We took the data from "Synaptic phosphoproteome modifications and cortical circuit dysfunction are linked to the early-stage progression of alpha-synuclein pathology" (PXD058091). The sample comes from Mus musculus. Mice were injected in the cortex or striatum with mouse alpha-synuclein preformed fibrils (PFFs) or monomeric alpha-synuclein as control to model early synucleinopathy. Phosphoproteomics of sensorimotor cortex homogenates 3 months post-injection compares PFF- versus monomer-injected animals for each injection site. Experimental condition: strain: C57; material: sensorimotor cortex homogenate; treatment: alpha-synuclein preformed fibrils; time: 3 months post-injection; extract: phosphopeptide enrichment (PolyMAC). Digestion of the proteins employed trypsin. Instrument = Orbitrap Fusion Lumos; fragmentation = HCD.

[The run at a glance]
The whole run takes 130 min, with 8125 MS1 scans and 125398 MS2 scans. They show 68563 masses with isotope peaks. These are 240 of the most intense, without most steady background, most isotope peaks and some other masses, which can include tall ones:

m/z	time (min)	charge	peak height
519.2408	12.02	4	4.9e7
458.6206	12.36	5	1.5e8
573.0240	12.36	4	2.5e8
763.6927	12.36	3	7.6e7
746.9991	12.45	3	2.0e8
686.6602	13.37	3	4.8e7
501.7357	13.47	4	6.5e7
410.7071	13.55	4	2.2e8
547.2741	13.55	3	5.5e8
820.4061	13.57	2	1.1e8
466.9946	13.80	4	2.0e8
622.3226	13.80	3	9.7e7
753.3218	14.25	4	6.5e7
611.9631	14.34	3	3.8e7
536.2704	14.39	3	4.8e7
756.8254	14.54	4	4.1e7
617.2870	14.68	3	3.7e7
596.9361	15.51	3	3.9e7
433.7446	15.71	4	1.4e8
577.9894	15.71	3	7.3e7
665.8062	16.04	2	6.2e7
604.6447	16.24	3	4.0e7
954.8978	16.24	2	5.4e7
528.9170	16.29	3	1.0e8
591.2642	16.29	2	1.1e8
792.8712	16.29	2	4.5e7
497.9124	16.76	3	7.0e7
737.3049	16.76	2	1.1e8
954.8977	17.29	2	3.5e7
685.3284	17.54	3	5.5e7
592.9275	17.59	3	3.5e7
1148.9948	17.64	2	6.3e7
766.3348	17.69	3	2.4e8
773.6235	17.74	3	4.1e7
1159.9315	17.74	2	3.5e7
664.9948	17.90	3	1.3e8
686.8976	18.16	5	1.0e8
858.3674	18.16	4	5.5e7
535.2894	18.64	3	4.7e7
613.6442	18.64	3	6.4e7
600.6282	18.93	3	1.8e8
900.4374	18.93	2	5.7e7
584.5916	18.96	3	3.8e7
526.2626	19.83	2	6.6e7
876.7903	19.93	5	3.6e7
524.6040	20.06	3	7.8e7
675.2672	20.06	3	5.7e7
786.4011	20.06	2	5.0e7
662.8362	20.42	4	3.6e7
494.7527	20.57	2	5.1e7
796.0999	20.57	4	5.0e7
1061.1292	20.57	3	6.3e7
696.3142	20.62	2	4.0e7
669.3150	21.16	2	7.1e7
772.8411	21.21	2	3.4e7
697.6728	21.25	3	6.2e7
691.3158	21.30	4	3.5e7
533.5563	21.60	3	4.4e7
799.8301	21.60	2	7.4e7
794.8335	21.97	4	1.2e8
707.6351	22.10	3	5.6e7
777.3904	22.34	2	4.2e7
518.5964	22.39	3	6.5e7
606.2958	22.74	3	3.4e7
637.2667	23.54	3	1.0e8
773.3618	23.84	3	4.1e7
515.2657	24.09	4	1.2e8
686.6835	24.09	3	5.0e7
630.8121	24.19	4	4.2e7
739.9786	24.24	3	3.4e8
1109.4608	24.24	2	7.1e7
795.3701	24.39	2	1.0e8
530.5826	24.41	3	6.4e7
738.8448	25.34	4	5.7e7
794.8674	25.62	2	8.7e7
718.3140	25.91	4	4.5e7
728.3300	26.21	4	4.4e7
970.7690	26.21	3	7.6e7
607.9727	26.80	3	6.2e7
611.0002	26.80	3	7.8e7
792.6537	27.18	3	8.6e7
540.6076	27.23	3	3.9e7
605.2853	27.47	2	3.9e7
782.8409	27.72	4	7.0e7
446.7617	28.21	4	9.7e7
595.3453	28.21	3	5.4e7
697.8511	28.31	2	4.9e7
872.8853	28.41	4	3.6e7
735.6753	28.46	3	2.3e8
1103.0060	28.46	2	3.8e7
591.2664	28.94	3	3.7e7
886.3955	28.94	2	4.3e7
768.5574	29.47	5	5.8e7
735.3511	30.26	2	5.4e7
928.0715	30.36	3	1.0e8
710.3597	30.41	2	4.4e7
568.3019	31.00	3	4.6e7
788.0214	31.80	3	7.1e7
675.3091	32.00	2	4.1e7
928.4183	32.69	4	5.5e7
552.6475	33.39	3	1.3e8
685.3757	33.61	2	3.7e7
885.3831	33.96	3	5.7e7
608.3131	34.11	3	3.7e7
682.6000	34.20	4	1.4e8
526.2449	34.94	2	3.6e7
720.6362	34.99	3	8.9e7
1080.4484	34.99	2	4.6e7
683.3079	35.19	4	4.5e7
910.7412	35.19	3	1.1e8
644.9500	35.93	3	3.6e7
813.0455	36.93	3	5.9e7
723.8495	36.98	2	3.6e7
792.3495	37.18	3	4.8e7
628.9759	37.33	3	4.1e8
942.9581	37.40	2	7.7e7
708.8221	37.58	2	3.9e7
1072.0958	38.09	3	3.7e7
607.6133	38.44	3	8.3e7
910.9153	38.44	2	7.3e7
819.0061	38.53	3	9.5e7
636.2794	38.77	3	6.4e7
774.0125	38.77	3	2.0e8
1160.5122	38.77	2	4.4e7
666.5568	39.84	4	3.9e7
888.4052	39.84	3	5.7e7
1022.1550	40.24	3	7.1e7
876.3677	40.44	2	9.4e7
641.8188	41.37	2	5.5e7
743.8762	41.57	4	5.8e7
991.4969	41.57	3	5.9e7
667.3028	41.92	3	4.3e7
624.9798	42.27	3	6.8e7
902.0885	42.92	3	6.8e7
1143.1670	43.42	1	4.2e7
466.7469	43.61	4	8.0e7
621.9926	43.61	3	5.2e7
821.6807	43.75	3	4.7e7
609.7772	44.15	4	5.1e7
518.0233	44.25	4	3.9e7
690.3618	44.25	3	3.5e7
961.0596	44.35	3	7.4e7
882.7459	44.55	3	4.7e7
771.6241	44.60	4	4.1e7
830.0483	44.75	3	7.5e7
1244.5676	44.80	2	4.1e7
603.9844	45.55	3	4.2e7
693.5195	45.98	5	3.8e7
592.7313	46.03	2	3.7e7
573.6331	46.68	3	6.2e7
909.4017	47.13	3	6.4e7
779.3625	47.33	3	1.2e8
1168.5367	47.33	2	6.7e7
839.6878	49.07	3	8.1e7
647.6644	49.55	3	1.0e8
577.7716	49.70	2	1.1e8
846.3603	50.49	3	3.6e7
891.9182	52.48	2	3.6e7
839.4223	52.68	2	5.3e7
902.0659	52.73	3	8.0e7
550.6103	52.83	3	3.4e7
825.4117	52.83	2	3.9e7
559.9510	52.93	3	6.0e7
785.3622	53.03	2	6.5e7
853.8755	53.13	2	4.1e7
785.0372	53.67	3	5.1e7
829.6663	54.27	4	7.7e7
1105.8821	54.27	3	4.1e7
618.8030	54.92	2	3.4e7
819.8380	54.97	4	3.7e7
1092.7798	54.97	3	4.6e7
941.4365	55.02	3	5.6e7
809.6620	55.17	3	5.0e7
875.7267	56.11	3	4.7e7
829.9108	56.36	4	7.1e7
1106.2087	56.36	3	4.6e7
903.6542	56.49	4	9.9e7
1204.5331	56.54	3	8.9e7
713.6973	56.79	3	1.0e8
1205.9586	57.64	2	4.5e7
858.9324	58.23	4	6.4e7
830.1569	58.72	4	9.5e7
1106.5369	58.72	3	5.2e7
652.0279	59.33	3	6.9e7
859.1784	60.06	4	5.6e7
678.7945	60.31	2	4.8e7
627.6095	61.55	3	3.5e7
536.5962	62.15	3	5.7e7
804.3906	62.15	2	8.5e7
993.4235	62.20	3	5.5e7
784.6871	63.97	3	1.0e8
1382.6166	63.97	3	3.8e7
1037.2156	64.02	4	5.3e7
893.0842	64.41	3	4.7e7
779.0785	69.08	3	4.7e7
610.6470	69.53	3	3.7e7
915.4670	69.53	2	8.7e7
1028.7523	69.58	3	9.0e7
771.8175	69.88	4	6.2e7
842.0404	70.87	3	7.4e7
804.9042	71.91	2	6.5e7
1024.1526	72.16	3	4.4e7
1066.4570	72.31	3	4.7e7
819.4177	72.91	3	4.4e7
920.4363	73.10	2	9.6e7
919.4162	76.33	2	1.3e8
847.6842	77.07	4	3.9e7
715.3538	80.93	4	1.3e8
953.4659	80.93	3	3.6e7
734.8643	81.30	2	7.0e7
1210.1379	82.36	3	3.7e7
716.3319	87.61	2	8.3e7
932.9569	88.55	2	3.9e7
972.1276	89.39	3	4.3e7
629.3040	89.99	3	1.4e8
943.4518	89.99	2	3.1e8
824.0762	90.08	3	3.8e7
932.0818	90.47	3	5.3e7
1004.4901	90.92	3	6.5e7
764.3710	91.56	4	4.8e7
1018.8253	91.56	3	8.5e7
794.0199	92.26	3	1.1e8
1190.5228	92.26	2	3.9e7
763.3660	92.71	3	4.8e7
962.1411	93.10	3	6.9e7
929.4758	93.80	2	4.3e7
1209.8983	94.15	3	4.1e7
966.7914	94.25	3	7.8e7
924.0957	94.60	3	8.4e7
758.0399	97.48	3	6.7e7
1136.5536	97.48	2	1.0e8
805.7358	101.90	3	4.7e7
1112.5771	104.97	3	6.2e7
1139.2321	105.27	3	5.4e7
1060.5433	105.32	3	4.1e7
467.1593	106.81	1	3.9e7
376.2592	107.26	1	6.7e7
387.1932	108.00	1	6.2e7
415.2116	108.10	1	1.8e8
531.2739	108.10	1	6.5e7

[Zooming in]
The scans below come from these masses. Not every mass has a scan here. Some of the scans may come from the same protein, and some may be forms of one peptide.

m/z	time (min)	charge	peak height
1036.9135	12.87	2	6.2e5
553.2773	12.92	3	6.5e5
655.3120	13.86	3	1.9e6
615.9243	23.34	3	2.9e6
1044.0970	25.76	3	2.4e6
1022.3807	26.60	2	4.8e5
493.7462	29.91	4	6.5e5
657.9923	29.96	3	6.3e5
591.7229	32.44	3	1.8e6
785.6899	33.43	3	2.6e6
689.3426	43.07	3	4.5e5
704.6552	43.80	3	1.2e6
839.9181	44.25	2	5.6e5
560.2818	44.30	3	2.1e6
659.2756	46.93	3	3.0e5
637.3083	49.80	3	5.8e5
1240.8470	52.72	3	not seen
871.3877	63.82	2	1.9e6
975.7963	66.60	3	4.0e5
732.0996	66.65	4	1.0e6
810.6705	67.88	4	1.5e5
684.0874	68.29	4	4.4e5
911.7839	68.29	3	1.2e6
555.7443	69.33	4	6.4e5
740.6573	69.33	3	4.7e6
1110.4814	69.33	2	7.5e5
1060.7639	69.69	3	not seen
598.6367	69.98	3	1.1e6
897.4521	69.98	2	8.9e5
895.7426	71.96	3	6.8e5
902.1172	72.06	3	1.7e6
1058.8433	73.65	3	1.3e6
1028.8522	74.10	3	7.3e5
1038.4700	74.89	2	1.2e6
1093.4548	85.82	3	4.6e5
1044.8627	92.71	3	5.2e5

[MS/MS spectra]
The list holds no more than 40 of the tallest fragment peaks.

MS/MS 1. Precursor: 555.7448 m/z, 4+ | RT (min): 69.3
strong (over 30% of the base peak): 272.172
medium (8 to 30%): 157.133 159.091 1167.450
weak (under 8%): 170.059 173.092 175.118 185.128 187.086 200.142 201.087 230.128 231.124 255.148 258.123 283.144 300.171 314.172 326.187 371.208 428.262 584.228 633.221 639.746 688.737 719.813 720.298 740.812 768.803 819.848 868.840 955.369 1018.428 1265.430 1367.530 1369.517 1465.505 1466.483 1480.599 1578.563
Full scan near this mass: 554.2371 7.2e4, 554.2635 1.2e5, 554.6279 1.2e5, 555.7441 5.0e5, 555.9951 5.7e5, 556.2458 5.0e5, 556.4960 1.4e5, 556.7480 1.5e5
Likeliest peptide: LAWLAEPDAHS(+79.97)HFDYDPR
Chance of being right: 0.90
Protein: Voltage-gated potassium channel KCNC1 (Kcnc1, P15388)
Fragment assignments:
- y1, 175.118
- y2, 272.172
- y12(2+), 768.803
- y14(2+), 868.840
- y16(2+), 1018.428
- b2, 185.128
- b3, 371.208
- y2-NH3, 255.148
- y12-H3PO4(2+), 719.813
- y14-H3PO4(2+), 819.848
- a2, 157.133
- int. AE-CO, 173.092
- int. AE, 201.087
- int. AW-CO, 230.128
- int. AW, 258.123
- int. WL, 300.171
- int. LAE, 314.172
- imm W, 159.091

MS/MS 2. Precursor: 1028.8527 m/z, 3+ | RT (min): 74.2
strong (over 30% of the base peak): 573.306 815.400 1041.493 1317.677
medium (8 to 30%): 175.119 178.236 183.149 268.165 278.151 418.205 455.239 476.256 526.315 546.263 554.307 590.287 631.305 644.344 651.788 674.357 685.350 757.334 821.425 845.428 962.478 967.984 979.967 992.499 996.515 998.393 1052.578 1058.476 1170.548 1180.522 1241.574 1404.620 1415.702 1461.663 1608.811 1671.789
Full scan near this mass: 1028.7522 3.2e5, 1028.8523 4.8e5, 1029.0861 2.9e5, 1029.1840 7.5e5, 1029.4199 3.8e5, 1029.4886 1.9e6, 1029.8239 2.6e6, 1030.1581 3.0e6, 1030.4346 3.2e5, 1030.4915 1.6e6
Likeliest peptide: KQELAN(+0.98)S(+79.97)SDVTLPDRPLSPPLTAPPTMK
Chance of being right: 0.35
Close rivals: KQELANSSDVTLPDRPLS(+79.97)PPLTAPPTMK picked at isotope +1, probability 0.15; KQ(+0.98)ELANS(+79.97)SDVTLPDRPLSPPLTAPPTMK, probability 0.05
Protein: Rap1 GTPase-activating protein 2 (Rap1gap2, Q5SVL6), if the peptide is right
Fragment assignments (best match):
- y2, 278.151
- y4, 476.256
- y5, 573.306
- y6, 644.344
- y10, 1052.578
- b6, 685.350
- b18-H3PO4(2+), 967.984

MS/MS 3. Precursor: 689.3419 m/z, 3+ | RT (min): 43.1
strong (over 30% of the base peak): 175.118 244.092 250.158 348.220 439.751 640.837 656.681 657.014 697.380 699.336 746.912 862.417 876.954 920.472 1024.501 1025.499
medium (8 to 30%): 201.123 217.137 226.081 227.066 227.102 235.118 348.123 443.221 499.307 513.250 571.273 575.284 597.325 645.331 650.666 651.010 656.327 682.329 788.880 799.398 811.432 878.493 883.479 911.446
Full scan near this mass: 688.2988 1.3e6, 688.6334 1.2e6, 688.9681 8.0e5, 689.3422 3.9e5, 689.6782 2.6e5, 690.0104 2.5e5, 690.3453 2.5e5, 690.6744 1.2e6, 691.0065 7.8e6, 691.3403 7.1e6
Likeliest peptide: KSMEVLSVTDGGS(+79.97)PVPARR
Chance of being right: 0.99
Protein: Serine/threonine-protein kinase BRSK2 (Brsk2, Q69Z98)
Fragment assignments:
- y1, 175.118
- y4, 499.307
- y4(2+), 250.158
- y6(2+), 348.220
- y7, 862.417
- b5, 575.284
- y9-H3PO4, 878.493
- y9-H3PO4(2+), 439.751
- y12-H3PO4(2+), 597.325
- y13-H3PO4(2+), 640.837
- y14-H3PO4(2+), 697.380
- y15-H3PO4(2+), 746.912
- y16-H3PO4(2+), 811.432
- y17-H3PO4(2+), 876.954
- y18-H3PO4(2+), 920.472
- p-H3PO4(3+), 656.681
- int. LS, 201.123
- int. SME, 348.123
- p-H3PO4(3+) 13C, 657.014

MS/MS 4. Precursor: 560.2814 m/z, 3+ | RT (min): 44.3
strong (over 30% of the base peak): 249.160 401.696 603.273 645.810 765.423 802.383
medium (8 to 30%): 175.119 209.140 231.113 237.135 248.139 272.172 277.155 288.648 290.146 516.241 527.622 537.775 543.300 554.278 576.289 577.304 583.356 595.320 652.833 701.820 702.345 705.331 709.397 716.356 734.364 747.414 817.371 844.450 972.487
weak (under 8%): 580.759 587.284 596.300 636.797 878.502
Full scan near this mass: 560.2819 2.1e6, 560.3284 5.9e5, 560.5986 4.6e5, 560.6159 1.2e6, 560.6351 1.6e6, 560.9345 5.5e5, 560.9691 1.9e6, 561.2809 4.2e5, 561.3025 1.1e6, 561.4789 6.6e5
Likeliest peptide: QFLSETEKLSPEDR
Chance of being right: 0.99
Protein: Ubiquitin carboxyl-terminal hydrolase isozyme L1 (Uchl1, Q9R0P9)
Fragment assignments:
- y1, 175.119
- y2, 290.146
- y4, 516.241
- y5, 603.273
- y6, 716.356
- y7, 844.450
- y9(2+), 537.775
- y11(2+), 645.810
- b5-H2O, 587.284
- b7-H2O, 817.371
- a2, 248.139
- p-H2O(3+), 554.278
Probable co-eluting peptide: HVLSGTLGIPEHTYR, charge 3, m/z 560.63; its peaks: b2 237.135, y4 576.289, b6 595.320, y5 705.331, b8 765.423, y6 802.383, y8 972.487

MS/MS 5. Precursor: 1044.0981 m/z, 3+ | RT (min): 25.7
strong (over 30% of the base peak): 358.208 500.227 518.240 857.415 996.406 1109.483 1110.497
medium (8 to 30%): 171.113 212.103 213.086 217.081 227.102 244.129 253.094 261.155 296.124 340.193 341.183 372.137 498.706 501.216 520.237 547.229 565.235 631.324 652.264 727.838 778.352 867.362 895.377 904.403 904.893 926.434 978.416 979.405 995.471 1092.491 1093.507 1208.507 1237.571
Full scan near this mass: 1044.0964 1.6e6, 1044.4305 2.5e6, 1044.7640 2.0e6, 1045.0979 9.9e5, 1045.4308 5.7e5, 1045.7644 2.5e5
Likeliest peptide: TPDGGHSSQEIKSETSS(+79.97)NPSS(+79.97)PEIC(+57.02)PNK
Chance of being right: 0.40
Close rivals: TPDGGHSSQEIKSETS(+79.97)SNPSS(+79.97)PEIC(+57.02)PNK, probability 0.15; TPDGGHSSQEIKS(+79.97)ETSSNPSS(+79.97)PEIC(+57.02)PNK, probability 0.10; TPDGGHSSQEIKSET(+79.97)SSNPSS(+79.97)PEIC(+57.02)PNK, probability 0.10
Protein: Rap1 GTPase-activating protein 2 (Rap1gap2, Q5SVL6), if the peptide is right
Fragment assignments (best match):
- y2, 261.155
- y3, 358.208
- y4, 518.240
- y5, 631.324
- y7, 857.415
- y10, 1208.507
- b6, 565.235
- b7, 652.264
- b9, 867.362
- b10, 996.406
- b10(2+), 498.706
- b11, 1109.483
- b12, 1237.571
- y2-NH3, 244.129
- y3-NH3, 341.183
- y4-H2O, 500.227
- y4-NH3, 501.216
- y8-H3PO4, 926.434
- b3-H2O, 296.124
- b6-H2O, 547.229
- a2, 171.113
- int. NP, 212.103
- int. PD, 213.086
- int. SE, 217.081
- int. PE, 227.102

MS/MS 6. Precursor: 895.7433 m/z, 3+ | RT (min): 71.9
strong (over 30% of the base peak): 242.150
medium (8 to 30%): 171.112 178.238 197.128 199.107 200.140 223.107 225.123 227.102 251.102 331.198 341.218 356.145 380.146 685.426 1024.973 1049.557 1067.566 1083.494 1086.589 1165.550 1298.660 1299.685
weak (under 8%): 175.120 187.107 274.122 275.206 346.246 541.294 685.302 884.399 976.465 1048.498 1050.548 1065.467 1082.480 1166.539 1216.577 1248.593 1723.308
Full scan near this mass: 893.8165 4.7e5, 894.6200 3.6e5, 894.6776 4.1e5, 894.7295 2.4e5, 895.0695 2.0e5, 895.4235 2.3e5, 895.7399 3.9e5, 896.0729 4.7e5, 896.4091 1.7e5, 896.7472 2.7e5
Likeliest peptide: LQVPTPEEMSNLT(+79.97)PESS(+79.97)PELAKK
Chance of being right: 0.60
Close rivals: LQVPTPEEMSNLT(+79.97)PES(+79.97)SPELAKK, probability 0.15; LQVPTPEEMS(+79.97)NLTPESS(+79.97)PELAKK, probability 0.10
Protein: Serine/threonine-protein kinase BRSK2 (Brsk2, Q69Z98), if the peptide is right
Fragment assignments (best match):
- y2, 275.206
- y3, 346.246
- y6, 685.426
- y10, 1165.550
- b2, 242.150
- b3, 341.218
- y10-H3PO4, 1067.566
- y11-H3PO4, 1248.593
- y18-H3PO4(2+), 1024.973
- b2-NH3, 225.123
- int. PT-CO, 171.112
- int. VP, 197.128
- int. PT, 199.107
- int. AK, 200.140
- int. PE, 227.102
- int. PEE, 356.145

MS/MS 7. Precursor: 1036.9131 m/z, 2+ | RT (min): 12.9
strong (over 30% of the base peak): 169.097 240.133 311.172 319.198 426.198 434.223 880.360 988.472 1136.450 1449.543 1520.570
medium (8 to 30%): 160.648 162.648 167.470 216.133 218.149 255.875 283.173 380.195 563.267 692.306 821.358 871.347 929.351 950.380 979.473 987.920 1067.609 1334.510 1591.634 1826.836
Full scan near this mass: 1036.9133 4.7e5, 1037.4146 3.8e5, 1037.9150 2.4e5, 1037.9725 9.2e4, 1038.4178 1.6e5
Likeliest peptide: SKPAAADS(+79.97)EGEEEEEDTAK
Chance of being right: 0.99
Protein: ATP-binding cassette sub-family F member 1 (Abcf1, Q6P542)
Fragment assignments:
- y2, 218.149
- y3, 319.198
- y4, 434.223
- y5, 563.267
- y6, 692.306
- y7, 821.358
- y8, 950.380
- y10, 1136.450
- y17(2+), 929.351
- b2, 216.133
- y12-H3PO4, 1334.510
- y13-H3PO4, 1449.543
- y14-H3PO4, 1520.570
- y15-H3PO4, 1591.634
- y17-H3PO4(2+), 880.360
- p-H3PO4(2+), 987.920
- int. PA, 169.097
- int. PAA, 240.133
- int. PAAA, 311.172
- int. PAAAD, 426.198

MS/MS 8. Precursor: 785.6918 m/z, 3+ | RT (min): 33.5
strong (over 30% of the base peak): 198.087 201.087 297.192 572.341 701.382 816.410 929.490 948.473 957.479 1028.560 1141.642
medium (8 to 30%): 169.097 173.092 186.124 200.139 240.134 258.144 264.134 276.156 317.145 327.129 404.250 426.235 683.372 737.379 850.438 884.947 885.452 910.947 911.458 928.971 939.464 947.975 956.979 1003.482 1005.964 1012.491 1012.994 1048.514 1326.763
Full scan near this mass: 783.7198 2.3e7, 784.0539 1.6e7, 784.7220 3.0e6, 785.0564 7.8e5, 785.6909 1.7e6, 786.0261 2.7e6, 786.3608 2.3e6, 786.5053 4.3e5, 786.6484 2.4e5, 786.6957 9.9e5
Likeliest peptide: GSAEGSS(+79.97)DEEGKLVIDEPAKEK
Chance of being right: 0.90
Close rivals: GSAEGS(+79.97)SDEEGKLVIDEPAKEK, probability 0.10
Protein: Hepatoma-derived growth factor (Hdgf, P51859)
Fragment assignments (best match):
- y2, 276.156
- y3, 404.250
- y5, 572.341
- y6, 701.382
- y7, 816.410
- y8, 929.490
- y9, 1028.560
- y10, 1141.642
- y12, 1326.763
- y15(2+), 850.438
- y18(2+), 1005.964
- y2-H2O, 258.144
- y6-H2O, 683.372
- y16-H3PO4(2+), 884.947
- y18-H3PO4(2+), 956.979
- b3-H2O, 198.087
- b4-H2O, 327.129
- int. PA, 169.097
- int. AE-CO, 173.092
- int. GK, 186.124
- int. AK, 200.139
- int. AE, 201.087
- int. PAK, 297.192
- int. EPAK, 426.235
- y16-H3PO4(2+) 13C, 885.452
- y18-H3PO4(2+) 13C, 957.479

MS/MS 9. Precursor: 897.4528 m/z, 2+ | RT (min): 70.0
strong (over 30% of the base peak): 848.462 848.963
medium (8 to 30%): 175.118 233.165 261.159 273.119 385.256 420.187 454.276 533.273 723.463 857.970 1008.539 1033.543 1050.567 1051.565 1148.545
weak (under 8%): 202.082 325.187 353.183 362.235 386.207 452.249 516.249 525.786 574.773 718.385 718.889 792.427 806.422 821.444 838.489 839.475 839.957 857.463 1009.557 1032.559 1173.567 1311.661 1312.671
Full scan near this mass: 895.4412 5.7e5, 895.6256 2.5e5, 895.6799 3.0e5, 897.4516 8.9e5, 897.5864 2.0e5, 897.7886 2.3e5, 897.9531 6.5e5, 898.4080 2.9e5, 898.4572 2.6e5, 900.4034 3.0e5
Likeliest peptide: IFSNALPDDLRS(+79.97)PIR
Chance of being right: 0.99
Protein: Nuclear receptor-binding protein 2 (Nrbp2, Q91V36)
Fragment assignments:
- y1, 175.118
- y3, 385.256
- y6, 821.444
- y9, 1148.545
- y9(2+), 574.773
- b2, 261.159
- b5, 533.273
- y4-H3PO4, 454.276
- y6-H3PO4, 723.463
- y7-H3PO4, 838.489
- y9-H3PO4, 1050.567
- y9-H3PO4(2+), 525.786
- y13-H3PO4(2+), 718.385
- b5-NH3, 516.249
- b12-H3PO4, 1311.661
- a2, 233.165
- p-H3PO4(2+), 848.462
- int. SN, 202.082
- int. SNA, 273.119
- int. FSNA, 420.187
- y13-H3PO4(2+) 13C, 718.889
- y9-H3PO4 13C, 1051.565
- b12-H3PO4 13C, 1312.671

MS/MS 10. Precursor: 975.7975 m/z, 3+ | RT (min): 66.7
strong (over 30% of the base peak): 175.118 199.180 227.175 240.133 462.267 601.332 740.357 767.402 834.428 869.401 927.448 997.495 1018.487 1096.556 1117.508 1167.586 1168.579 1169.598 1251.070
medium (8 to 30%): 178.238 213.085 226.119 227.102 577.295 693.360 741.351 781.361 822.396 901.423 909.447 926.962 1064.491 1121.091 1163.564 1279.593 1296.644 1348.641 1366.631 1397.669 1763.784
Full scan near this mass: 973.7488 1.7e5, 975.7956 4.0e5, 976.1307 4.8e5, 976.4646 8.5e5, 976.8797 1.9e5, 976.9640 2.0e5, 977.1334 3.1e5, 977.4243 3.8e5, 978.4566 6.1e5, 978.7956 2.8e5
Likeliest peptide: LLEAHEEQNVDSYTEAVKEYDSISR
Chance of being right: 0.99
Protein: Alpha-soluble NSF attachment protein (Napa, Q9DB05)
Fragment assignments:
- y1, 175.118
- y4, 462.267
- y5, 577.295
- y6, 740.357
- y7, 869.401
- y8, 997.495
- y9, 1096.556
- y10, 1167.586
- y11, 1296.644
- y12, 1397.669
- b2, 227.175
- b6, 693.360
- b7, 822.396
- b9, 1064.491
- b10, 1163.564
- y11-NH3, 1279.593
- a2, 199.180
- y10 13C, 1168.579

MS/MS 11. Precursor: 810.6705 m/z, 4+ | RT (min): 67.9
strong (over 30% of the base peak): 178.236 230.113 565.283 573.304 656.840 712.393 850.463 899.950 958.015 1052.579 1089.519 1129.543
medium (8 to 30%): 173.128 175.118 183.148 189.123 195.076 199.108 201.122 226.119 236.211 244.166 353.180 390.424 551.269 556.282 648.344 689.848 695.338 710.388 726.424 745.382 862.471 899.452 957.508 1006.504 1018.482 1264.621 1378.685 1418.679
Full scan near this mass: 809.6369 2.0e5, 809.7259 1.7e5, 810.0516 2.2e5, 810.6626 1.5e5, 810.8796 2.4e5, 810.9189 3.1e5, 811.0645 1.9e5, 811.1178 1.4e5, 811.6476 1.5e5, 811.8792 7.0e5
Likeliest peptide: RKQELANSSDVTLPDRPLS(+79.97)PPLTAPPTMK
Chance of being right: 0.90
Protein: a variant or close relative of Rap1 GTPase-activating protein 2 (Rap1gap2, Q5SVL6)
Fragment assignments:
- y5, 573.304
- y7, 745.382
- y10, 1052.579
- y16(2+), 899.452
- y18(2+), 1006.504
- b6, 726.424
- b10, 1129.543
- b10(2+), 565.283
- y4-NH3(2+), 230.113
- y5-NH3, 556.282
- y16-H3PO4(2+), 850.463
- int. VT-CO, 173.128
- int. PT, 199.108
- int. VT, 201.122
- y16(2+) 13C, 899.950

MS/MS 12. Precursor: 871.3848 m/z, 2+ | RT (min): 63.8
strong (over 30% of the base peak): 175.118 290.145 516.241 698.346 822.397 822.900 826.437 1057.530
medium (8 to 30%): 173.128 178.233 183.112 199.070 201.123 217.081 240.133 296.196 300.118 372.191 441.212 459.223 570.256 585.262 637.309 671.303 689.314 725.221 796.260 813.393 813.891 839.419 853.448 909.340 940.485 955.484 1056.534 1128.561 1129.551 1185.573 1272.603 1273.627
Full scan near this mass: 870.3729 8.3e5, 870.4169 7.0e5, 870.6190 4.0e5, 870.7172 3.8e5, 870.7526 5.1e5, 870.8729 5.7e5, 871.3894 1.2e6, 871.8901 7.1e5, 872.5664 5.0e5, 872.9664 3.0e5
Relative to scan 4, the neutral mass is about 62.93 Da heavier. Shared peaks include scan 4's y1, y2 and y4.
Likeliest peptide: (-17.03)-QFLSETEKLS(+79.97)PEDR
Chance of being right: 0.99
Protein: Ubiquitin carboxyl-terminal hydrolase isozyme L1 (Uchl1, Q9R0P9)
Fragment assignments:
- y1, 175.118
- y2, 290.145
- y4, 516.241
- b3, 372.191
- b4, 459.223
- b6, 689.314
- y5-H3PO4, 585.262
- y6-H3PO4, 698.346
- y7-H3PO4, 826.437
- y8-H3PO4, 955.484
- y9-H3PO4, 1056.534
- y10-H3PO4, 1185.573
- y11-H3PO4, 1272.603
- b4-H2O, 441.212
- b5-H2O, 570.256
- b6-H2O, 671.303
- b10-H3PO4, 1128.561
- p-H3PO4(2+), 822.397
- int. LS-CO, 173.128
- int. LS-H2O, 183.112
- int. SE-H2O, 199.070
- int. LS, 201.123
- int. SE, 217.081
- y9-H3PO4 13C, 1057.530

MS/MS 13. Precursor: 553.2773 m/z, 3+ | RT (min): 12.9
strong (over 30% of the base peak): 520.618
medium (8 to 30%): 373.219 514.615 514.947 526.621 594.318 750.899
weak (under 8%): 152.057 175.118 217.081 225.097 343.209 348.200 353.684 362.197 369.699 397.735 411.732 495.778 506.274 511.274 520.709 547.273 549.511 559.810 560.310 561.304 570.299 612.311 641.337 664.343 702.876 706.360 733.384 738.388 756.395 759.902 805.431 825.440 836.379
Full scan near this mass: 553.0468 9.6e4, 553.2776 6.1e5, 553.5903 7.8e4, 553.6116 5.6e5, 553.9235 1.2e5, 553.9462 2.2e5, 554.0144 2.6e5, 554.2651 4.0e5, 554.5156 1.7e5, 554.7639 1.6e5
Likeliest peptide: RPRPSEVPAQS(+79.97)PTR
Chance of being right: 0.99
Protein: Ankyrin repeat domain-containing protein 27 (Ankrd27, Q3UMR0)
Fragment assignments:
- y1, 175.118
- y3, 373.219
- y7, 836.379
- b6(2+), 362.197
- b7(2+), 411.732
- b9(2+), 495.778
- b10(2+), 559.810
- y5-H3PO4, 570.299
- y6-H3PO4, 641.337
- y7-H3PO4, 738.388
- y7-H3PO4(2+), 369.699
- b6-NH3, 706.360
- b6-NH3(2+), 353.684
- b7-NH3, 805.431
- b11-H3PO4(2+), 594.318
- p-H3PO4(3+), 520.618
- p-H2O(3+), 547.273
- int. SE, 217.081
- b10(2+) 13C, 560.310

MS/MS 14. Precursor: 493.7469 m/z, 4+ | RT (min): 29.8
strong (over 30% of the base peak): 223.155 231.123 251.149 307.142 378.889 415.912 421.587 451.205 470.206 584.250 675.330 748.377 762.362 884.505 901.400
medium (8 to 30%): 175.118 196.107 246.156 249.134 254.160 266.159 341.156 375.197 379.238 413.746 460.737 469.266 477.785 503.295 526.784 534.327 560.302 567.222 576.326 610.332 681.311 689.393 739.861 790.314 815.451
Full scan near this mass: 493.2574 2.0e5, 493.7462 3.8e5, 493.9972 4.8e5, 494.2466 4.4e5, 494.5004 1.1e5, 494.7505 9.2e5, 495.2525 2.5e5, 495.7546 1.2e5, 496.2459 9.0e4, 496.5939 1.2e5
Likeliest peptide: KHIPRPPQLGS(+79.97)PNYC(+57.02)K
Chance of being right: 0.99
Protein: Voltage-gated potassium channel KCNC1 (Kcnc1, P15388)
Fragment assignments:
- y2, 307.142
- y3, 470.206
- y4, 584.250
- y5, 681.311
- y5(2+), 341.156
- b2, 266.159
- b8(2+), 477.785
- b9(2+), 534.327
- y4-NH3, 567.222
- y13-H3PO4(2+), 748.377
- b2-NH3, 249.134
- b8-NH3(2+), 469.266
- int. PRPPQ, 576.326

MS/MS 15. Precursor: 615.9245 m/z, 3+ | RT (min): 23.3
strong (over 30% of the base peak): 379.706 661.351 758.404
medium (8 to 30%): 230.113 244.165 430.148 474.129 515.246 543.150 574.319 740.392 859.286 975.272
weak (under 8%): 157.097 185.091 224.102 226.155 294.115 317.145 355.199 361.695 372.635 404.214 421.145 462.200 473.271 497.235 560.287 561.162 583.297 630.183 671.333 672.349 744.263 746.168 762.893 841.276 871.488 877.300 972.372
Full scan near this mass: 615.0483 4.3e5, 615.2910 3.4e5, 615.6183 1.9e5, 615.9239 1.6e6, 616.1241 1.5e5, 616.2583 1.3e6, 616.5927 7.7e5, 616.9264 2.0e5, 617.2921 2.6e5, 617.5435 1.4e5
Likeliest peptide: TQSSS(+79.97)C(+57.02)EDLPSTTQPK
Chance of being right: 0.50
Close rivals: TQSS(+79.97)SC(+57.02)EDLPSTTQPK, probability 0.45; TQS(+79.97)SSC(+57.02)EDLPSTTQPK, probability 0.05
Protein: Isoform 3 of Peripheral plasma membrane protein CASK (Cask, O70589-3)
Fragment assignments (best match):
- y2, 244.165
- y4, 473.271
- y5, 574.319
- y6, 661.351
- y7, 758.404
- y7(2+), 379.706
- y8, 871.488
- b2, 230.113
- b3, 317.145
- b8, 975.272
- y2-H2O, 226.155
- y3-NH3, 355.199
- y7-H2O, 740.392
- b8-H3PO4, 877.300
- int. PS-CO, 157.097
- int. PS, 185.091
- int. PSTTQ, 515.246

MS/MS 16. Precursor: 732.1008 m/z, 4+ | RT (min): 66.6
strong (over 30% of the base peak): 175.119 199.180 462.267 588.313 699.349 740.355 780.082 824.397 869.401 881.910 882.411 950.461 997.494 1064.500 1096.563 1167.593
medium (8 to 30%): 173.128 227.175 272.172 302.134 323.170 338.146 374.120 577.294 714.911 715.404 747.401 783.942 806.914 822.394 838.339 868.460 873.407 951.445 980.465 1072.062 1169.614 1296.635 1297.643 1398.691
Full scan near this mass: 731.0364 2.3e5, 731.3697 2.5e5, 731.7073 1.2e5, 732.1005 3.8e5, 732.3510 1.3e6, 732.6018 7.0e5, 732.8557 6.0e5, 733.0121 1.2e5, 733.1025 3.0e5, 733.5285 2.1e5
The same neutral mass as scan 10, at another charge and at about the same time. The peaks in common include that scan's y4, y5, y6, y7, y8, y9, y10 and y11.
Likeliest peptide: LLEAHEEQNVDSYTEAVKEYDSISR
Chance of being right: 0.99
Protein: Alpha-soluble NSF attachment protein (Napa, Q9DB05)
Fragment assignments:
- y1, 175.119
- y4, 462.267
- y5, 577.294
- y6, 740.355
- y7, 869.401
- y8, 997.494
- y9, 1096.563
- y10, 1167.593
- y11, 1296.635
- y12(2+), 699.349
- y14(2+), 824.397
- y15(2+), 881.910
- b2, 227.175
- b7, 822.394
- b8, 950.461
- b9, 1064.500
- y8-NH3, 980.465
- a2, 199.180
- int. VDS, 302.134
- int. EAH, 338.146
- y15(2+) 13C, 882.411
- y11 13C, 1297.643

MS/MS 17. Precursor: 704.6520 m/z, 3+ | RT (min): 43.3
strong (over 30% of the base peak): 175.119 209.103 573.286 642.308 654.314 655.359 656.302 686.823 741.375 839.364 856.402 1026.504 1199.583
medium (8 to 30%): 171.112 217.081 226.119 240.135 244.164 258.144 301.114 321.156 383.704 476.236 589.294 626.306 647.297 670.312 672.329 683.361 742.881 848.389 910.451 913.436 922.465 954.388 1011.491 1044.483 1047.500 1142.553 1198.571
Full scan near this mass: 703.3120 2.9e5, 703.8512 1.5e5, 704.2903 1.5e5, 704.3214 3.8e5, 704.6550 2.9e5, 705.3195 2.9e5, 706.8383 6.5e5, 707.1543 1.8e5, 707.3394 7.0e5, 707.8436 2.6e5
Likeliest peptide: unknown

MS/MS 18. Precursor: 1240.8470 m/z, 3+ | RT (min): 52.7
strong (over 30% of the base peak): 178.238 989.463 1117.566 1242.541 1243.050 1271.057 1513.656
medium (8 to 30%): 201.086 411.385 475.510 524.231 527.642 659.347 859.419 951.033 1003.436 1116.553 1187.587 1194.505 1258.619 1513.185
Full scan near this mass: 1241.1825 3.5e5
Likeliest peptide: NST(+79.97)PSEPDSGQGPPAEEEEGEEEAAKEEAEAQGVR
Chance of being right: 0.25
Close rivals: NSTPS(+79.97)EPDSGQGPPAEEEEGEEEAAKEEAEAQGVR, probability 0.15; NS(+79.97)TPSEPDSGQGPPAEEEEGEEEAAKEEAEAQGVR, probability 0.10; NSTPSEPDS(+79.97)GQGPPAEEEEGEEEAAKEEAEAQGVR, probability 0.10
Protein: Hepatoma-derived growth factor (Hdgf, P51859), if the peptide is right
Fragment assignments (best match):
- y6, 659.347
- y8, 859.419
- y10, 1116.553
- y11, 1187.587
- y12, 1258.619
- y23(2+), 1242.541
- y24(2+), 1271.057
- int. PPAEE, 524.231
- y23(2+) 13C, 1243.050

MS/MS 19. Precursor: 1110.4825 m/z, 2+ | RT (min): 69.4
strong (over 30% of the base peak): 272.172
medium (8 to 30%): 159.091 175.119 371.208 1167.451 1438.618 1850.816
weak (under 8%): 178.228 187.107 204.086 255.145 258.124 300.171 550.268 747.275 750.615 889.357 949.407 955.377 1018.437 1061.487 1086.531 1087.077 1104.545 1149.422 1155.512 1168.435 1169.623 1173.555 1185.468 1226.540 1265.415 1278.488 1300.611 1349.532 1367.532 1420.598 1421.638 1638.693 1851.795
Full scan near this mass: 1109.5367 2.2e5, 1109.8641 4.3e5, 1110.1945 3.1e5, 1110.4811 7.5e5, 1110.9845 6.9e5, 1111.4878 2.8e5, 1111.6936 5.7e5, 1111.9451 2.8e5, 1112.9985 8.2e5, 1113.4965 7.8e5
The same neutral mass as scan 1, at another charge and at about the same time. Shared peaks include scan 1's b3, y1, y2 and y16(2+).
Likeliest peptide: LAWLAEPDAHS(+79.97)HFDYDPR
Chance of being right: 0.99
Protein: Voltage-gated potassium channel KCNC1 (Kcnc1, P15388)
Fragment assignments:
- y1, 175.119
- y2, 272.172
- y4, 550.268
- y7, 949.407
- y16(2+), 1018.437
- b3, 371.208
- b10, 1104.545
- y2-NH3, 255.145
- y9-H3PO4, 1155.512
- y10-H3PO4, 1226.540
- y12-H3PO4, 1438.618
- y14-H3PO4, 1638.693
- b10-H2O, 1086.531
- b11-H3PO4, 1173.555
- b16-H3PO4, 1850.816
- p-H3PO4(2+), 1061.487
- int. AW, 258.124
- int. WL, 300.171
- imm W, 159.091

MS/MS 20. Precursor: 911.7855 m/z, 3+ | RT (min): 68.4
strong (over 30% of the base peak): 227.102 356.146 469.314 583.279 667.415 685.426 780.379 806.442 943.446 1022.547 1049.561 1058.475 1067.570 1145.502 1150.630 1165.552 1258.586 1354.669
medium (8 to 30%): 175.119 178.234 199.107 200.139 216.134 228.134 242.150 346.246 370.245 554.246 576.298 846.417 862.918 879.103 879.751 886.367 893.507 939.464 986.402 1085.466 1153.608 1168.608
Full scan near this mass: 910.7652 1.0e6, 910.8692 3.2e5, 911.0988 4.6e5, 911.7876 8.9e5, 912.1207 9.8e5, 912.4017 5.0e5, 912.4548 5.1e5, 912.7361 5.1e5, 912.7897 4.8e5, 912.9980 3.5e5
Likeliest peptide: KLQVPTPEEMSNLTPESS(+79.97)PELAKK
Chance of being right: 0.85
Close rivals: KLQVPTPEEMSNLTPES(+79.97)SPELAKK, probability 0.15
Protein: Serine/threonine-protein kinase BRSK2 (Brsk2, Q69Z98)
Fragment assignments (best match):
- y3, 346.246
- y6, 685.426
- y8, 939.464
- y10, 1165.552
- y10(2+), 583.279
- b3, 370.245
- b4, 469.314
- b6, 667.415
- b8, 893.507
- b9, 1022.547
- b12, 1354.669
- y10-H3PO4, 1067.570
- int. PT, 199.107
- int. AK, 200.139
- int. PE, 227.102
- int. QV, 228.134
- int. LQ, 242.150
- int. PEE, 356.146
- int. PTPEE, 554.246

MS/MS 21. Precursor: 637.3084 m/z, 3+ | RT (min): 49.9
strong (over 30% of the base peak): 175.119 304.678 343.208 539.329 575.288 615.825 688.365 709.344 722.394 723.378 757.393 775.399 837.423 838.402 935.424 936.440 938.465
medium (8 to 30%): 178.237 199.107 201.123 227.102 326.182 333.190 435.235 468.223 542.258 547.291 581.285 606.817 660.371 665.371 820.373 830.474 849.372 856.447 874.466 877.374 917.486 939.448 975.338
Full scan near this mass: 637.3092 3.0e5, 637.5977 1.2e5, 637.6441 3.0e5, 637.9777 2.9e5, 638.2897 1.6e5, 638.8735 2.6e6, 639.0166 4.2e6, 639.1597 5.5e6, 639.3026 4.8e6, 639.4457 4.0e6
Against scan 3, this peptide measures about 156.10 Da lighter. Recurring here: that scan's b5 and y1. Shifted by that mass: scan 3's y4 to 343.208 (y3 here).
Likeliest peptide: KSMEVLSVTDGGS(+79.97)PVPAR
Chance of being right: 0.99
Protein: Serine/threonine-protein kinase BRSK2 (Brsk2, Q69Z98)
Fragment assignments:
- y1, 175.119
- y3, 343.208
- y5, 539.329
- y8, 820.373
- b5, 575.288
- b6, 688.365
- b7, 775.399
- b8, 874.466
- y3-NH3, 326.182
- y6-H3PO4(2+), 304.678
- y7-H3PO4, 665.371
- y7-H3PO4(2+), 333.190
- y8-H3PO4, 722.394
- y9-H3PO4, 837.423
- y10-H3PO4, 938.465
- y14-NH3(2+), 709.344
- b2-NH3, 199.107
- b7-H2O, 757.393
- b8-H2O, 856.447
- a5, 547.291
- a6, 660.371
- int. LS, 201.123

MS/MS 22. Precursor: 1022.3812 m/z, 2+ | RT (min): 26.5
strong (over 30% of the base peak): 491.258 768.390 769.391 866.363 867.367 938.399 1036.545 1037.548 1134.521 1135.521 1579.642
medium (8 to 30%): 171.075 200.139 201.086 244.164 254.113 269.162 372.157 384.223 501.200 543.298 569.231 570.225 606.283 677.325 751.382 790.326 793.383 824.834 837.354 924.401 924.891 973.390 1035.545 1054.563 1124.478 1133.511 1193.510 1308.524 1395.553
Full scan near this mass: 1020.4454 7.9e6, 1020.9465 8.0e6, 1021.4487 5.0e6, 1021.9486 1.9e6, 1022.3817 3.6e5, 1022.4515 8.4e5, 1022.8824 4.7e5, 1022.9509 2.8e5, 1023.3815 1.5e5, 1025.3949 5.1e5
Likeliest peptide: AKS(+79.97)PSSDS(+79.97)WTC(+57.02)ADASTGR
Chance of being right: 0.95
Protein: ADP-ribosylation factor GTPase-activating protein 1 (Arfgap1, Q9EPJ9)
Fragment assignments:
- y5, 491.258
- y6, 606.283
- y7, 677.325
- y8, 837.354
- y9, 938.399
- y10, 1124.478
- b2, 200.139
- y11-H3PO4, 1193.510
- y12-H3PO4, 1308.524
- y13-H3PO4, 1395.553
- y15-H3PO4, 1579.642
- y15-H3PO4(2+), 790.326
- b3-H3PO4, 269.162
- p-H3PO4(2+), 973.390

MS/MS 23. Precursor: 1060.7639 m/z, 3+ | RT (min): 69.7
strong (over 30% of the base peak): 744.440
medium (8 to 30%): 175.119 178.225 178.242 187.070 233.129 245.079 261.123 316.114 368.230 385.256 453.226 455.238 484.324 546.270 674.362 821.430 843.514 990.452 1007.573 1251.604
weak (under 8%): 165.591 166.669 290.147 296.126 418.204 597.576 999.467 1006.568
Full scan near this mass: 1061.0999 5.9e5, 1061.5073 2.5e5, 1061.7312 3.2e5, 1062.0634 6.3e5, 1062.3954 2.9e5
Likeliest peptide: ADEATAGGSRS(+79.97)EDEDEDDEDYVPYVPLR
Chance of being right: 0.30
Close rivals: ADEATAGGS(+79.97)RSEDEDEDDEDYVPYVPLR, probability 0.30; ADEAT(+79.97)AGGSRSEDEDEDDEDYVPYVPLR, probability 0.25
Protein: Probable ATP-dependent RNA helicase DDX41 (Ddx41, Q91VN6)
Fragment assignments (best match):
- y1, 175.119
- y3, 385.256
- y4, 484.324
- y6, 744.440
- y7, 843.514
- y8, 1006.568
- b2, 187.070
- b3, 316.114
- y3-NH3, 368.230
- int. PY-CO, 233.129
- int. PY, 261.123

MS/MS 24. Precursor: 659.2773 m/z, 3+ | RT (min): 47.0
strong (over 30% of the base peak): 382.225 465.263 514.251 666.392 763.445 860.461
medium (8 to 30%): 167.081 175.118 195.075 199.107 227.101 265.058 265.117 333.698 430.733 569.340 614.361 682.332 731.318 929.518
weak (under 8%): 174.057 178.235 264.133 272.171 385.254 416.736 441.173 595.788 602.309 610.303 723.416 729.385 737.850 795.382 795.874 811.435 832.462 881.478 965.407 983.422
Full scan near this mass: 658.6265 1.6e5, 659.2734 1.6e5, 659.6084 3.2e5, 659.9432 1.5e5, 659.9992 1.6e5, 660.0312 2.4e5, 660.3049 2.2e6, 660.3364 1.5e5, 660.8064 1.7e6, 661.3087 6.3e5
Likeliest peptide: (+42.01)-MDPEPTEHS(+79.97)TDGVSVPR
Chance of being right: 0.45
Close rivals: (+42.01)-MDPEPTEHST(+79.97)DGVSVPR, probability 0.35; (+42.01)-MDPEPT(+79.97)EHSTDGVSVPR, probability 0.05
Protein: Isoform 2 of Amino acid transporter heavy chain SLC3A2 (Slc3a2, P10852-2)
Fragment assignments (best match):
- y1, 175.118
- y2, 272.171
- y6, 614.361
- y7, 729.385
- y13(2+), 731.318
- b1, 174.057
- y13-H3PO4(2+), 682.332
- y15-H3PO4(2+), 795.382

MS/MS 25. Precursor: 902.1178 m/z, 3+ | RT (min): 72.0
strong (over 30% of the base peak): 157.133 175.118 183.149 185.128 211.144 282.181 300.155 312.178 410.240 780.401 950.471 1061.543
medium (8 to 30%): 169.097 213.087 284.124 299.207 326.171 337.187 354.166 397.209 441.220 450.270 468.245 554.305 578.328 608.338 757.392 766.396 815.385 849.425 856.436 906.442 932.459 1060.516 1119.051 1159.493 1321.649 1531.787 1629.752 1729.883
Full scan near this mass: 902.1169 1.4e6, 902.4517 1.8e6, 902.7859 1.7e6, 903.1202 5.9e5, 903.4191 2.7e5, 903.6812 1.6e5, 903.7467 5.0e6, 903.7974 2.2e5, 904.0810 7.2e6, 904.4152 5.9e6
Likeliest peptide: ALDPAPLAQPTPLGSVQTS(+79.97)PELEHR
Chance of being right: 0.99
Protein: Transmembrane protein 266 (Tmem266, Q8BZB3)
Fragment assignments:
- y1, 175.118
- y2, 312.178
- y3, 441.220
- y4, 554.305
- y6, 780.401
- y14, 1629.752
- y14(2+), 815.385
- y20(2+), 1119.051
- b2, 185.128
- b3, 300.155
- b4, 397.209
- b5, 468.245
- y7-H3PO4, 849.425
- y8-H3PO4, 950.471
- y12-H3PO4, 1321.649
- y14-H3PO4, 1531.787
- y14-H3PO4(2+), 766.396
- y16-H3PO4, 1729.883
- a2, 157.133
- int. PA, 169.097
- int. PL-CO, 183.149
- int. PL, 211.144
- int. DP, 213.087
- int. APL, 282.181
- int. DPA, 284.124
- int. LDP, 326.171
- int. PLAQ, 410.240
- int. PAPLA, 450.270
- int. PAPLAQ, 578.328
- int. PLAQPT, 608.338

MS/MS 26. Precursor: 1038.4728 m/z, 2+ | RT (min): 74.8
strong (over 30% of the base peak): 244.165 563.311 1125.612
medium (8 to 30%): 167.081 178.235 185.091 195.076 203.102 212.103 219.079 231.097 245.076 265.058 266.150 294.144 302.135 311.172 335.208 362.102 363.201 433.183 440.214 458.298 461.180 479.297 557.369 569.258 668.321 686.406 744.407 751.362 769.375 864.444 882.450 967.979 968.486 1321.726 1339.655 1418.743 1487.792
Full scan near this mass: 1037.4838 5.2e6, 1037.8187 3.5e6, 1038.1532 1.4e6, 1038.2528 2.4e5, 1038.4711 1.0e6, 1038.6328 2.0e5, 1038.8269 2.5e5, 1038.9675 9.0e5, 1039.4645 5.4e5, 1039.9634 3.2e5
Likeliest peptide: DMDEPS(+79.97)PVPNVEEVTLPK
Chance of being right: 0.90
Protein: SWI/SNF complex subunit SMARCC2 (Smarcc2, Q6PDG5)
Fragment assignments:
- y2, 244.165
- y4, 458.298
- y5, 557.369
- y6, 686.406
- y10, 1125.612
- y10(2+), 563.311
- y12, 1321.726
- b3, 362.102
- y14-H3PO4(2+), 744.407
- a2, 219.079
- int. VPN, 311.172
- int. PNVE, 440.214
- int. PS(+79.97)PV, 461.180
- int. PNVEE, 569.258
- int. PNVEEV, 668.321

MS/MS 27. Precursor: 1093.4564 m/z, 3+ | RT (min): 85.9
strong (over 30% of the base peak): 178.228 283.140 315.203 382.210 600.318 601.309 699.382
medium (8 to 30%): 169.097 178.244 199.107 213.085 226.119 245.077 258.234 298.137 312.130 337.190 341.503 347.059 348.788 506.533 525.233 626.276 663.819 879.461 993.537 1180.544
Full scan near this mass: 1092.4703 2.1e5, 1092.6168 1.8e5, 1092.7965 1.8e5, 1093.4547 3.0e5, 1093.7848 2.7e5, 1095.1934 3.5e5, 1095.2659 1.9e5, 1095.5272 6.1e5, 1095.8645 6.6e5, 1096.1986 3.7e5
Likeliest peptide: EDPGQVSSFFNSEEAES(+79.97)GEDEDIVGPMPAK picked at isotope +1
Chance of being right: 0.20
Close rivals: EDPGQVSS(+79.97)FFNSEEAESGEDEDIVGPMPAK picked at isotope +1, probability 0.15; EDPGQVS(+79.97)SFFNSEEAESGEDEDIVGPMPAK picked at isotope +1, probability 0.10; EDPGQVSSFFNS(+79.97)EEAESGEDEDIVGPMPAK picked at isotope +1, probability 0.10
Protein: GPALPP motifs-containing protein 1 (Gpalpp1, Q69ZC8), if the peptide is right
Fragment assignments (best match):
- y3, 315.203
- y6, 600.318
- y7, 699.382
- b2, 245.077
- b6, 626.276
- int. PGQ, 283.140
- int. PGQV, 382.210

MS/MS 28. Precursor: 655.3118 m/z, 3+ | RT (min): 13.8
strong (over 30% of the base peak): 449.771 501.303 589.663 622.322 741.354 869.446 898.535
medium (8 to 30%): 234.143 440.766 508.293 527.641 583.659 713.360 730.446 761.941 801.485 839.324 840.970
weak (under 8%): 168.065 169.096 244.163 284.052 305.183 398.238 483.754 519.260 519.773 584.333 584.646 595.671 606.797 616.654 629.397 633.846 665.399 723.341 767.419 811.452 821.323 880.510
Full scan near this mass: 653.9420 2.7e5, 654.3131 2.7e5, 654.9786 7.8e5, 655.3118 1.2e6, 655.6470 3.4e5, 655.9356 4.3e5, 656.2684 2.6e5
Likeliest peptide: no confident match

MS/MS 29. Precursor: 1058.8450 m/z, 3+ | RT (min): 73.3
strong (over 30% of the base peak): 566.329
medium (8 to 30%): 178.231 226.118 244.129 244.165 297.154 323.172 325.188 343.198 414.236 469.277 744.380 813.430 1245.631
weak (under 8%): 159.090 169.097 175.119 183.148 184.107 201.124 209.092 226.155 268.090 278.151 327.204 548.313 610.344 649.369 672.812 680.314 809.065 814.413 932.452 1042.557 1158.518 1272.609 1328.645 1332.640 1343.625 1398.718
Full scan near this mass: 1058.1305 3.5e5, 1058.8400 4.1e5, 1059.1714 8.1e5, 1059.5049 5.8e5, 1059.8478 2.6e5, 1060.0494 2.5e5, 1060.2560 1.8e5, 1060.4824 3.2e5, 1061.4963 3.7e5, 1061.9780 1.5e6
Likeliest peptide: DKVATLAEGKEWSLESSPAQNWT(+79.97)PPQPK
Chance of being right: 0.80
Close rivals: DKVATLAEGKEWSLESS(+79.97)PAQNWTPPQPK, probability 0.05
Protein: ADP-ribosylation factor GTPase-activating protein 1 (Arfgap1, Q9EPJ9)
Fragment assignments (best match):
- y2, 244.165
- y4, 469.277
- y5, 566.329
- y11, 1343.625
- b2, 244.129
- b3, 343.198
- b4, 414.236
- y2-H2O, 226.155
- y6-H3PO4, 649.369
- y11-H3PO4, 1245.631
- b2-H2O, 226.118
- b3-H2O, 325.188
- int. PA, 169.097
- int. SL, 201.124
- int. PAQ, 297.154
- int. PPQ, 323.172
- imm W, 159.090

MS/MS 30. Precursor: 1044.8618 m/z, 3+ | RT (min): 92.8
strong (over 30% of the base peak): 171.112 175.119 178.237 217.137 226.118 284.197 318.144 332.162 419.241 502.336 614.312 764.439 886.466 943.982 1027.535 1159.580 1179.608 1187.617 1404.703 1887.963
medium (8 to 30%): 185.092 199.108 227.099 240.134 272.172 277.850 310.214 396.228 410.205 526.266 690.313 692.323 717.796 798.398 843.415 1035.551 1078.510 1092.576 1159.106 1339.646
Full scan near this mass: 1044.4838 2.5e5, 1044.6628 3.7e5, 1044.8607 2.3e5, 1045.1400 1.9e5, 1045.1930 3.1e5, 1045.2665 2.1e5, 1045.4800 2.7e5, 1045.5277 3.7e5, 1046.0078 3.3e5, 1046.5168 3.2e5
Likeliest peptide: AVLITYGPYAVNGKIS(+79.97)PQSNVDFDLTLR picked at isotope +1
Chance of being right: 0.75
Close rivals: AVLIT(+79.97)YGPYAVN(+0.98)GKISPQSNVDFDLTLR, probability 0.10
Protein: Methyltransferase-like 26 (Mettl26, Q9DCS2)
Fragment assignments (best match):
- y1, 175.119
- y4, 502.336
- y6, 764.439
- y9, 1092.576
- y10, 1179.608
- y12, 1404.703
- b2, 171.112
- b3, 284.197
- y16-H3PO4(2+), 886.466
- int. YGP, 318.144
- int. PYA, 332.162
- int. PQSNV, 526.266

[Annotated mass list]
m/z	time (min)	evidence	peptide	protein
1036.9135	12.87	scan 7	SKPAAADS(+79.97)EGEEEEEDTAK	Abcf1
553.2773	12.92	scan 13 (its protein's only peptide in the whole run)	RPRPSEVPAQS(+79.97)PTR	Ankrd27 (rests on one peptide)
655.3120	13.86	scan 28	unlabelled	-
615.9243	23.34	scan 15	TQSSS(+79.97)C(+57.02)EDLPSTTQPK (site uncertain)	Cask
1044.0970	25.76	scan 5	TPDGGHSSQEIKSETSS(+79.97)NPSS(+79.97)PEIC(+57.02)PNK (only a guess)	Rap1gap2, if the peptide is right
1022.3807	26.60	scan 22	AKS(+79.97)PSSDS(+79.97)WTC(+57.02)ADASTGR	Arfgap1
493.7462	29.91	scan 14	KHIPRPPQLGS(+79.97)PNYC(+57.02)K	Kcnc1
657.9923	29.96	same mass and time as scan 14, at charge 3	KHIPRPPQLGS(+79.97)PNYC(+57.02)K	Kcnc1
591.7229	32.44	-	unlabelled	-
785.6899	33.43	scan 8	GSAEGSS(+79.97)DEEGKLVIDEPAKEK (site uncertain)	Hdgf
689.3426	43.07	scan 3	KSMEVLSVTDGGS(+79.97)PVPARR	Brsk2
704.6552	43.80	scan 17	unlabelled	-
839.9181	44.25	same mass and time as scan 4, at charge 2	QFLSETEKLSPEDR	Uchl1
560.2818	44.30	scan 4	QFLSETEKLSPEDR	Uchl1
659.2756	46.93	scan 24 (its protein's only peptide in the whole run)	(+42.01)-MDPEPTEHS(+79.97)TDGVSVPR (site uncertain)	Slc3a2 (rests on one peptide)
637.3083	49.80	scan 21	KSMEVLSVTDGGS(+79.97)PVPAR	Brsk2
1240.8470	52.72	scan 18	NST(+79.97)PSEPDSGQGPPAEEEEGEEEAAKEEAEAQGVR (only a guess)	Hdgf, if the peptide is right
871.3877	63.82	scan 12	(-17.03)-QFLSETEKLS(+79.97)PEDR	Uchl1
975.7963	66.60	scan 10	LLEAHEEQNVDSYTEAVKEYDSISR	Napa
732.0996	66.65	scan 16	LLEAHEEQNVDSYTEAVKEYDSISR	Napa
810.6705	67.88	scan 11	RKQELANSSDVTLPDRPLS(+79.97)PPLTAPPTMK	a variant or close relative of Rap1gap2
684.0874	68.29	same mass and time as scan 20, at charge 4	KLQVPTPEEMSNLTPESS(+79.97)PELAKK (site uncertain)	Brsk2
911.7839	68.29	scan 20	KLQVPTPEEMSNLTPESS(+79.97)PELAKK (site uncertain)	Brsk2
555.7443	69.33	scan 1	LAWLAEPDAHS(+79.97)HFDYDPR	Kcnc1
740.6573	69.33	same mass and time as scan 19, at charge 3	LAWLAEPDAHS(+79.97)HFDYDPR	Kcnc1
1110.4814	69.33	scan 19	LAWLAEPDAHS(+79.97)HFDYDPR	Kcnc1
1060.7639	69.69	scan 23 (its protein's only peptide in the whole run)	ADEATAGGSRS(+79.97)EDEDEDDEDYVPYVPLR (site uncertain)	Ddx41 (rests on one peptide)
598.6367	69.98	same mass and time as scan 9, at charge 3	IFSNALPDDLRS(+79.97)PIR	Nrbp2
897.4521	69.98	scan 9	IFSNALPDDLRS(+79.97)PIR	Nrbp2
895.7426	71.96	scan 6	LQVPTPEEMSNLT(+79.97)PESS(+79.97)PELAKK (uncertain)	Brsk2, if the peptide is right
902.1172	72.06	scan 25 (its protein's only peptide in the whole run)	ALDPAPLAQPTPLGSVQTS(+79.97)PELEHR	Tmem266 (rests on one peptide)
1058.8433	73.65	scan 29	DKVATLAEGKEWSLESSPAQNWT(+79.97)PPQPK (site uncertain)	Arfgap1
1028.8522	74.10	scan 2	KQELAN(+0.98)S(+79.97)SDVTLPDRPLSPPLTAPPTMK (only a guess)	Rap1gap2, if the peptide is right
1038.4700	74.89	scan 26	DMDEPS(+79.97)PVPNVEEVTLPK	Smarcc2
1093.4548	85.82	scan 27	EDPGQVSSFFNSEEAES(+79.97)GEDEDIVGPMPAK picked at isotope +1 (only a guess)	Gpalpp1, if the peptide is right
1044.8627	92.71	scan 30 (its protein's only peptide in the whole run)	AVLITYGPYAVNGKIS(+79.97)PQSNVDFDLTLR picked at isotope +1 (modification uncertain)	Mettl26 (rests on one peptide)

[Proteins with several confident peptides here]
- Scans 1, 14 and 19: 2 peptides of Voltage-gated potassium channel KCNC1 (Kcnc1, P15388). These scans cover residues 34-51 and 458-473 of its 511 residues.
- Scans 3, 20 and 21: 3 peptides of Serine/threonine-protein kinase BRSK2 (Brsk2, Q69Z98). These scans cover residues 382-400 and 497-520 of its 735 residues. Scan 6 may belong here too.
- Scans 22 and 29: 2 peptides of ADP-ribosylation factor GTPase-activating protein 1 (Arfgap1, Q9EPJ9). These scans cover residues 113-140 and 340-357 of its 414 residues.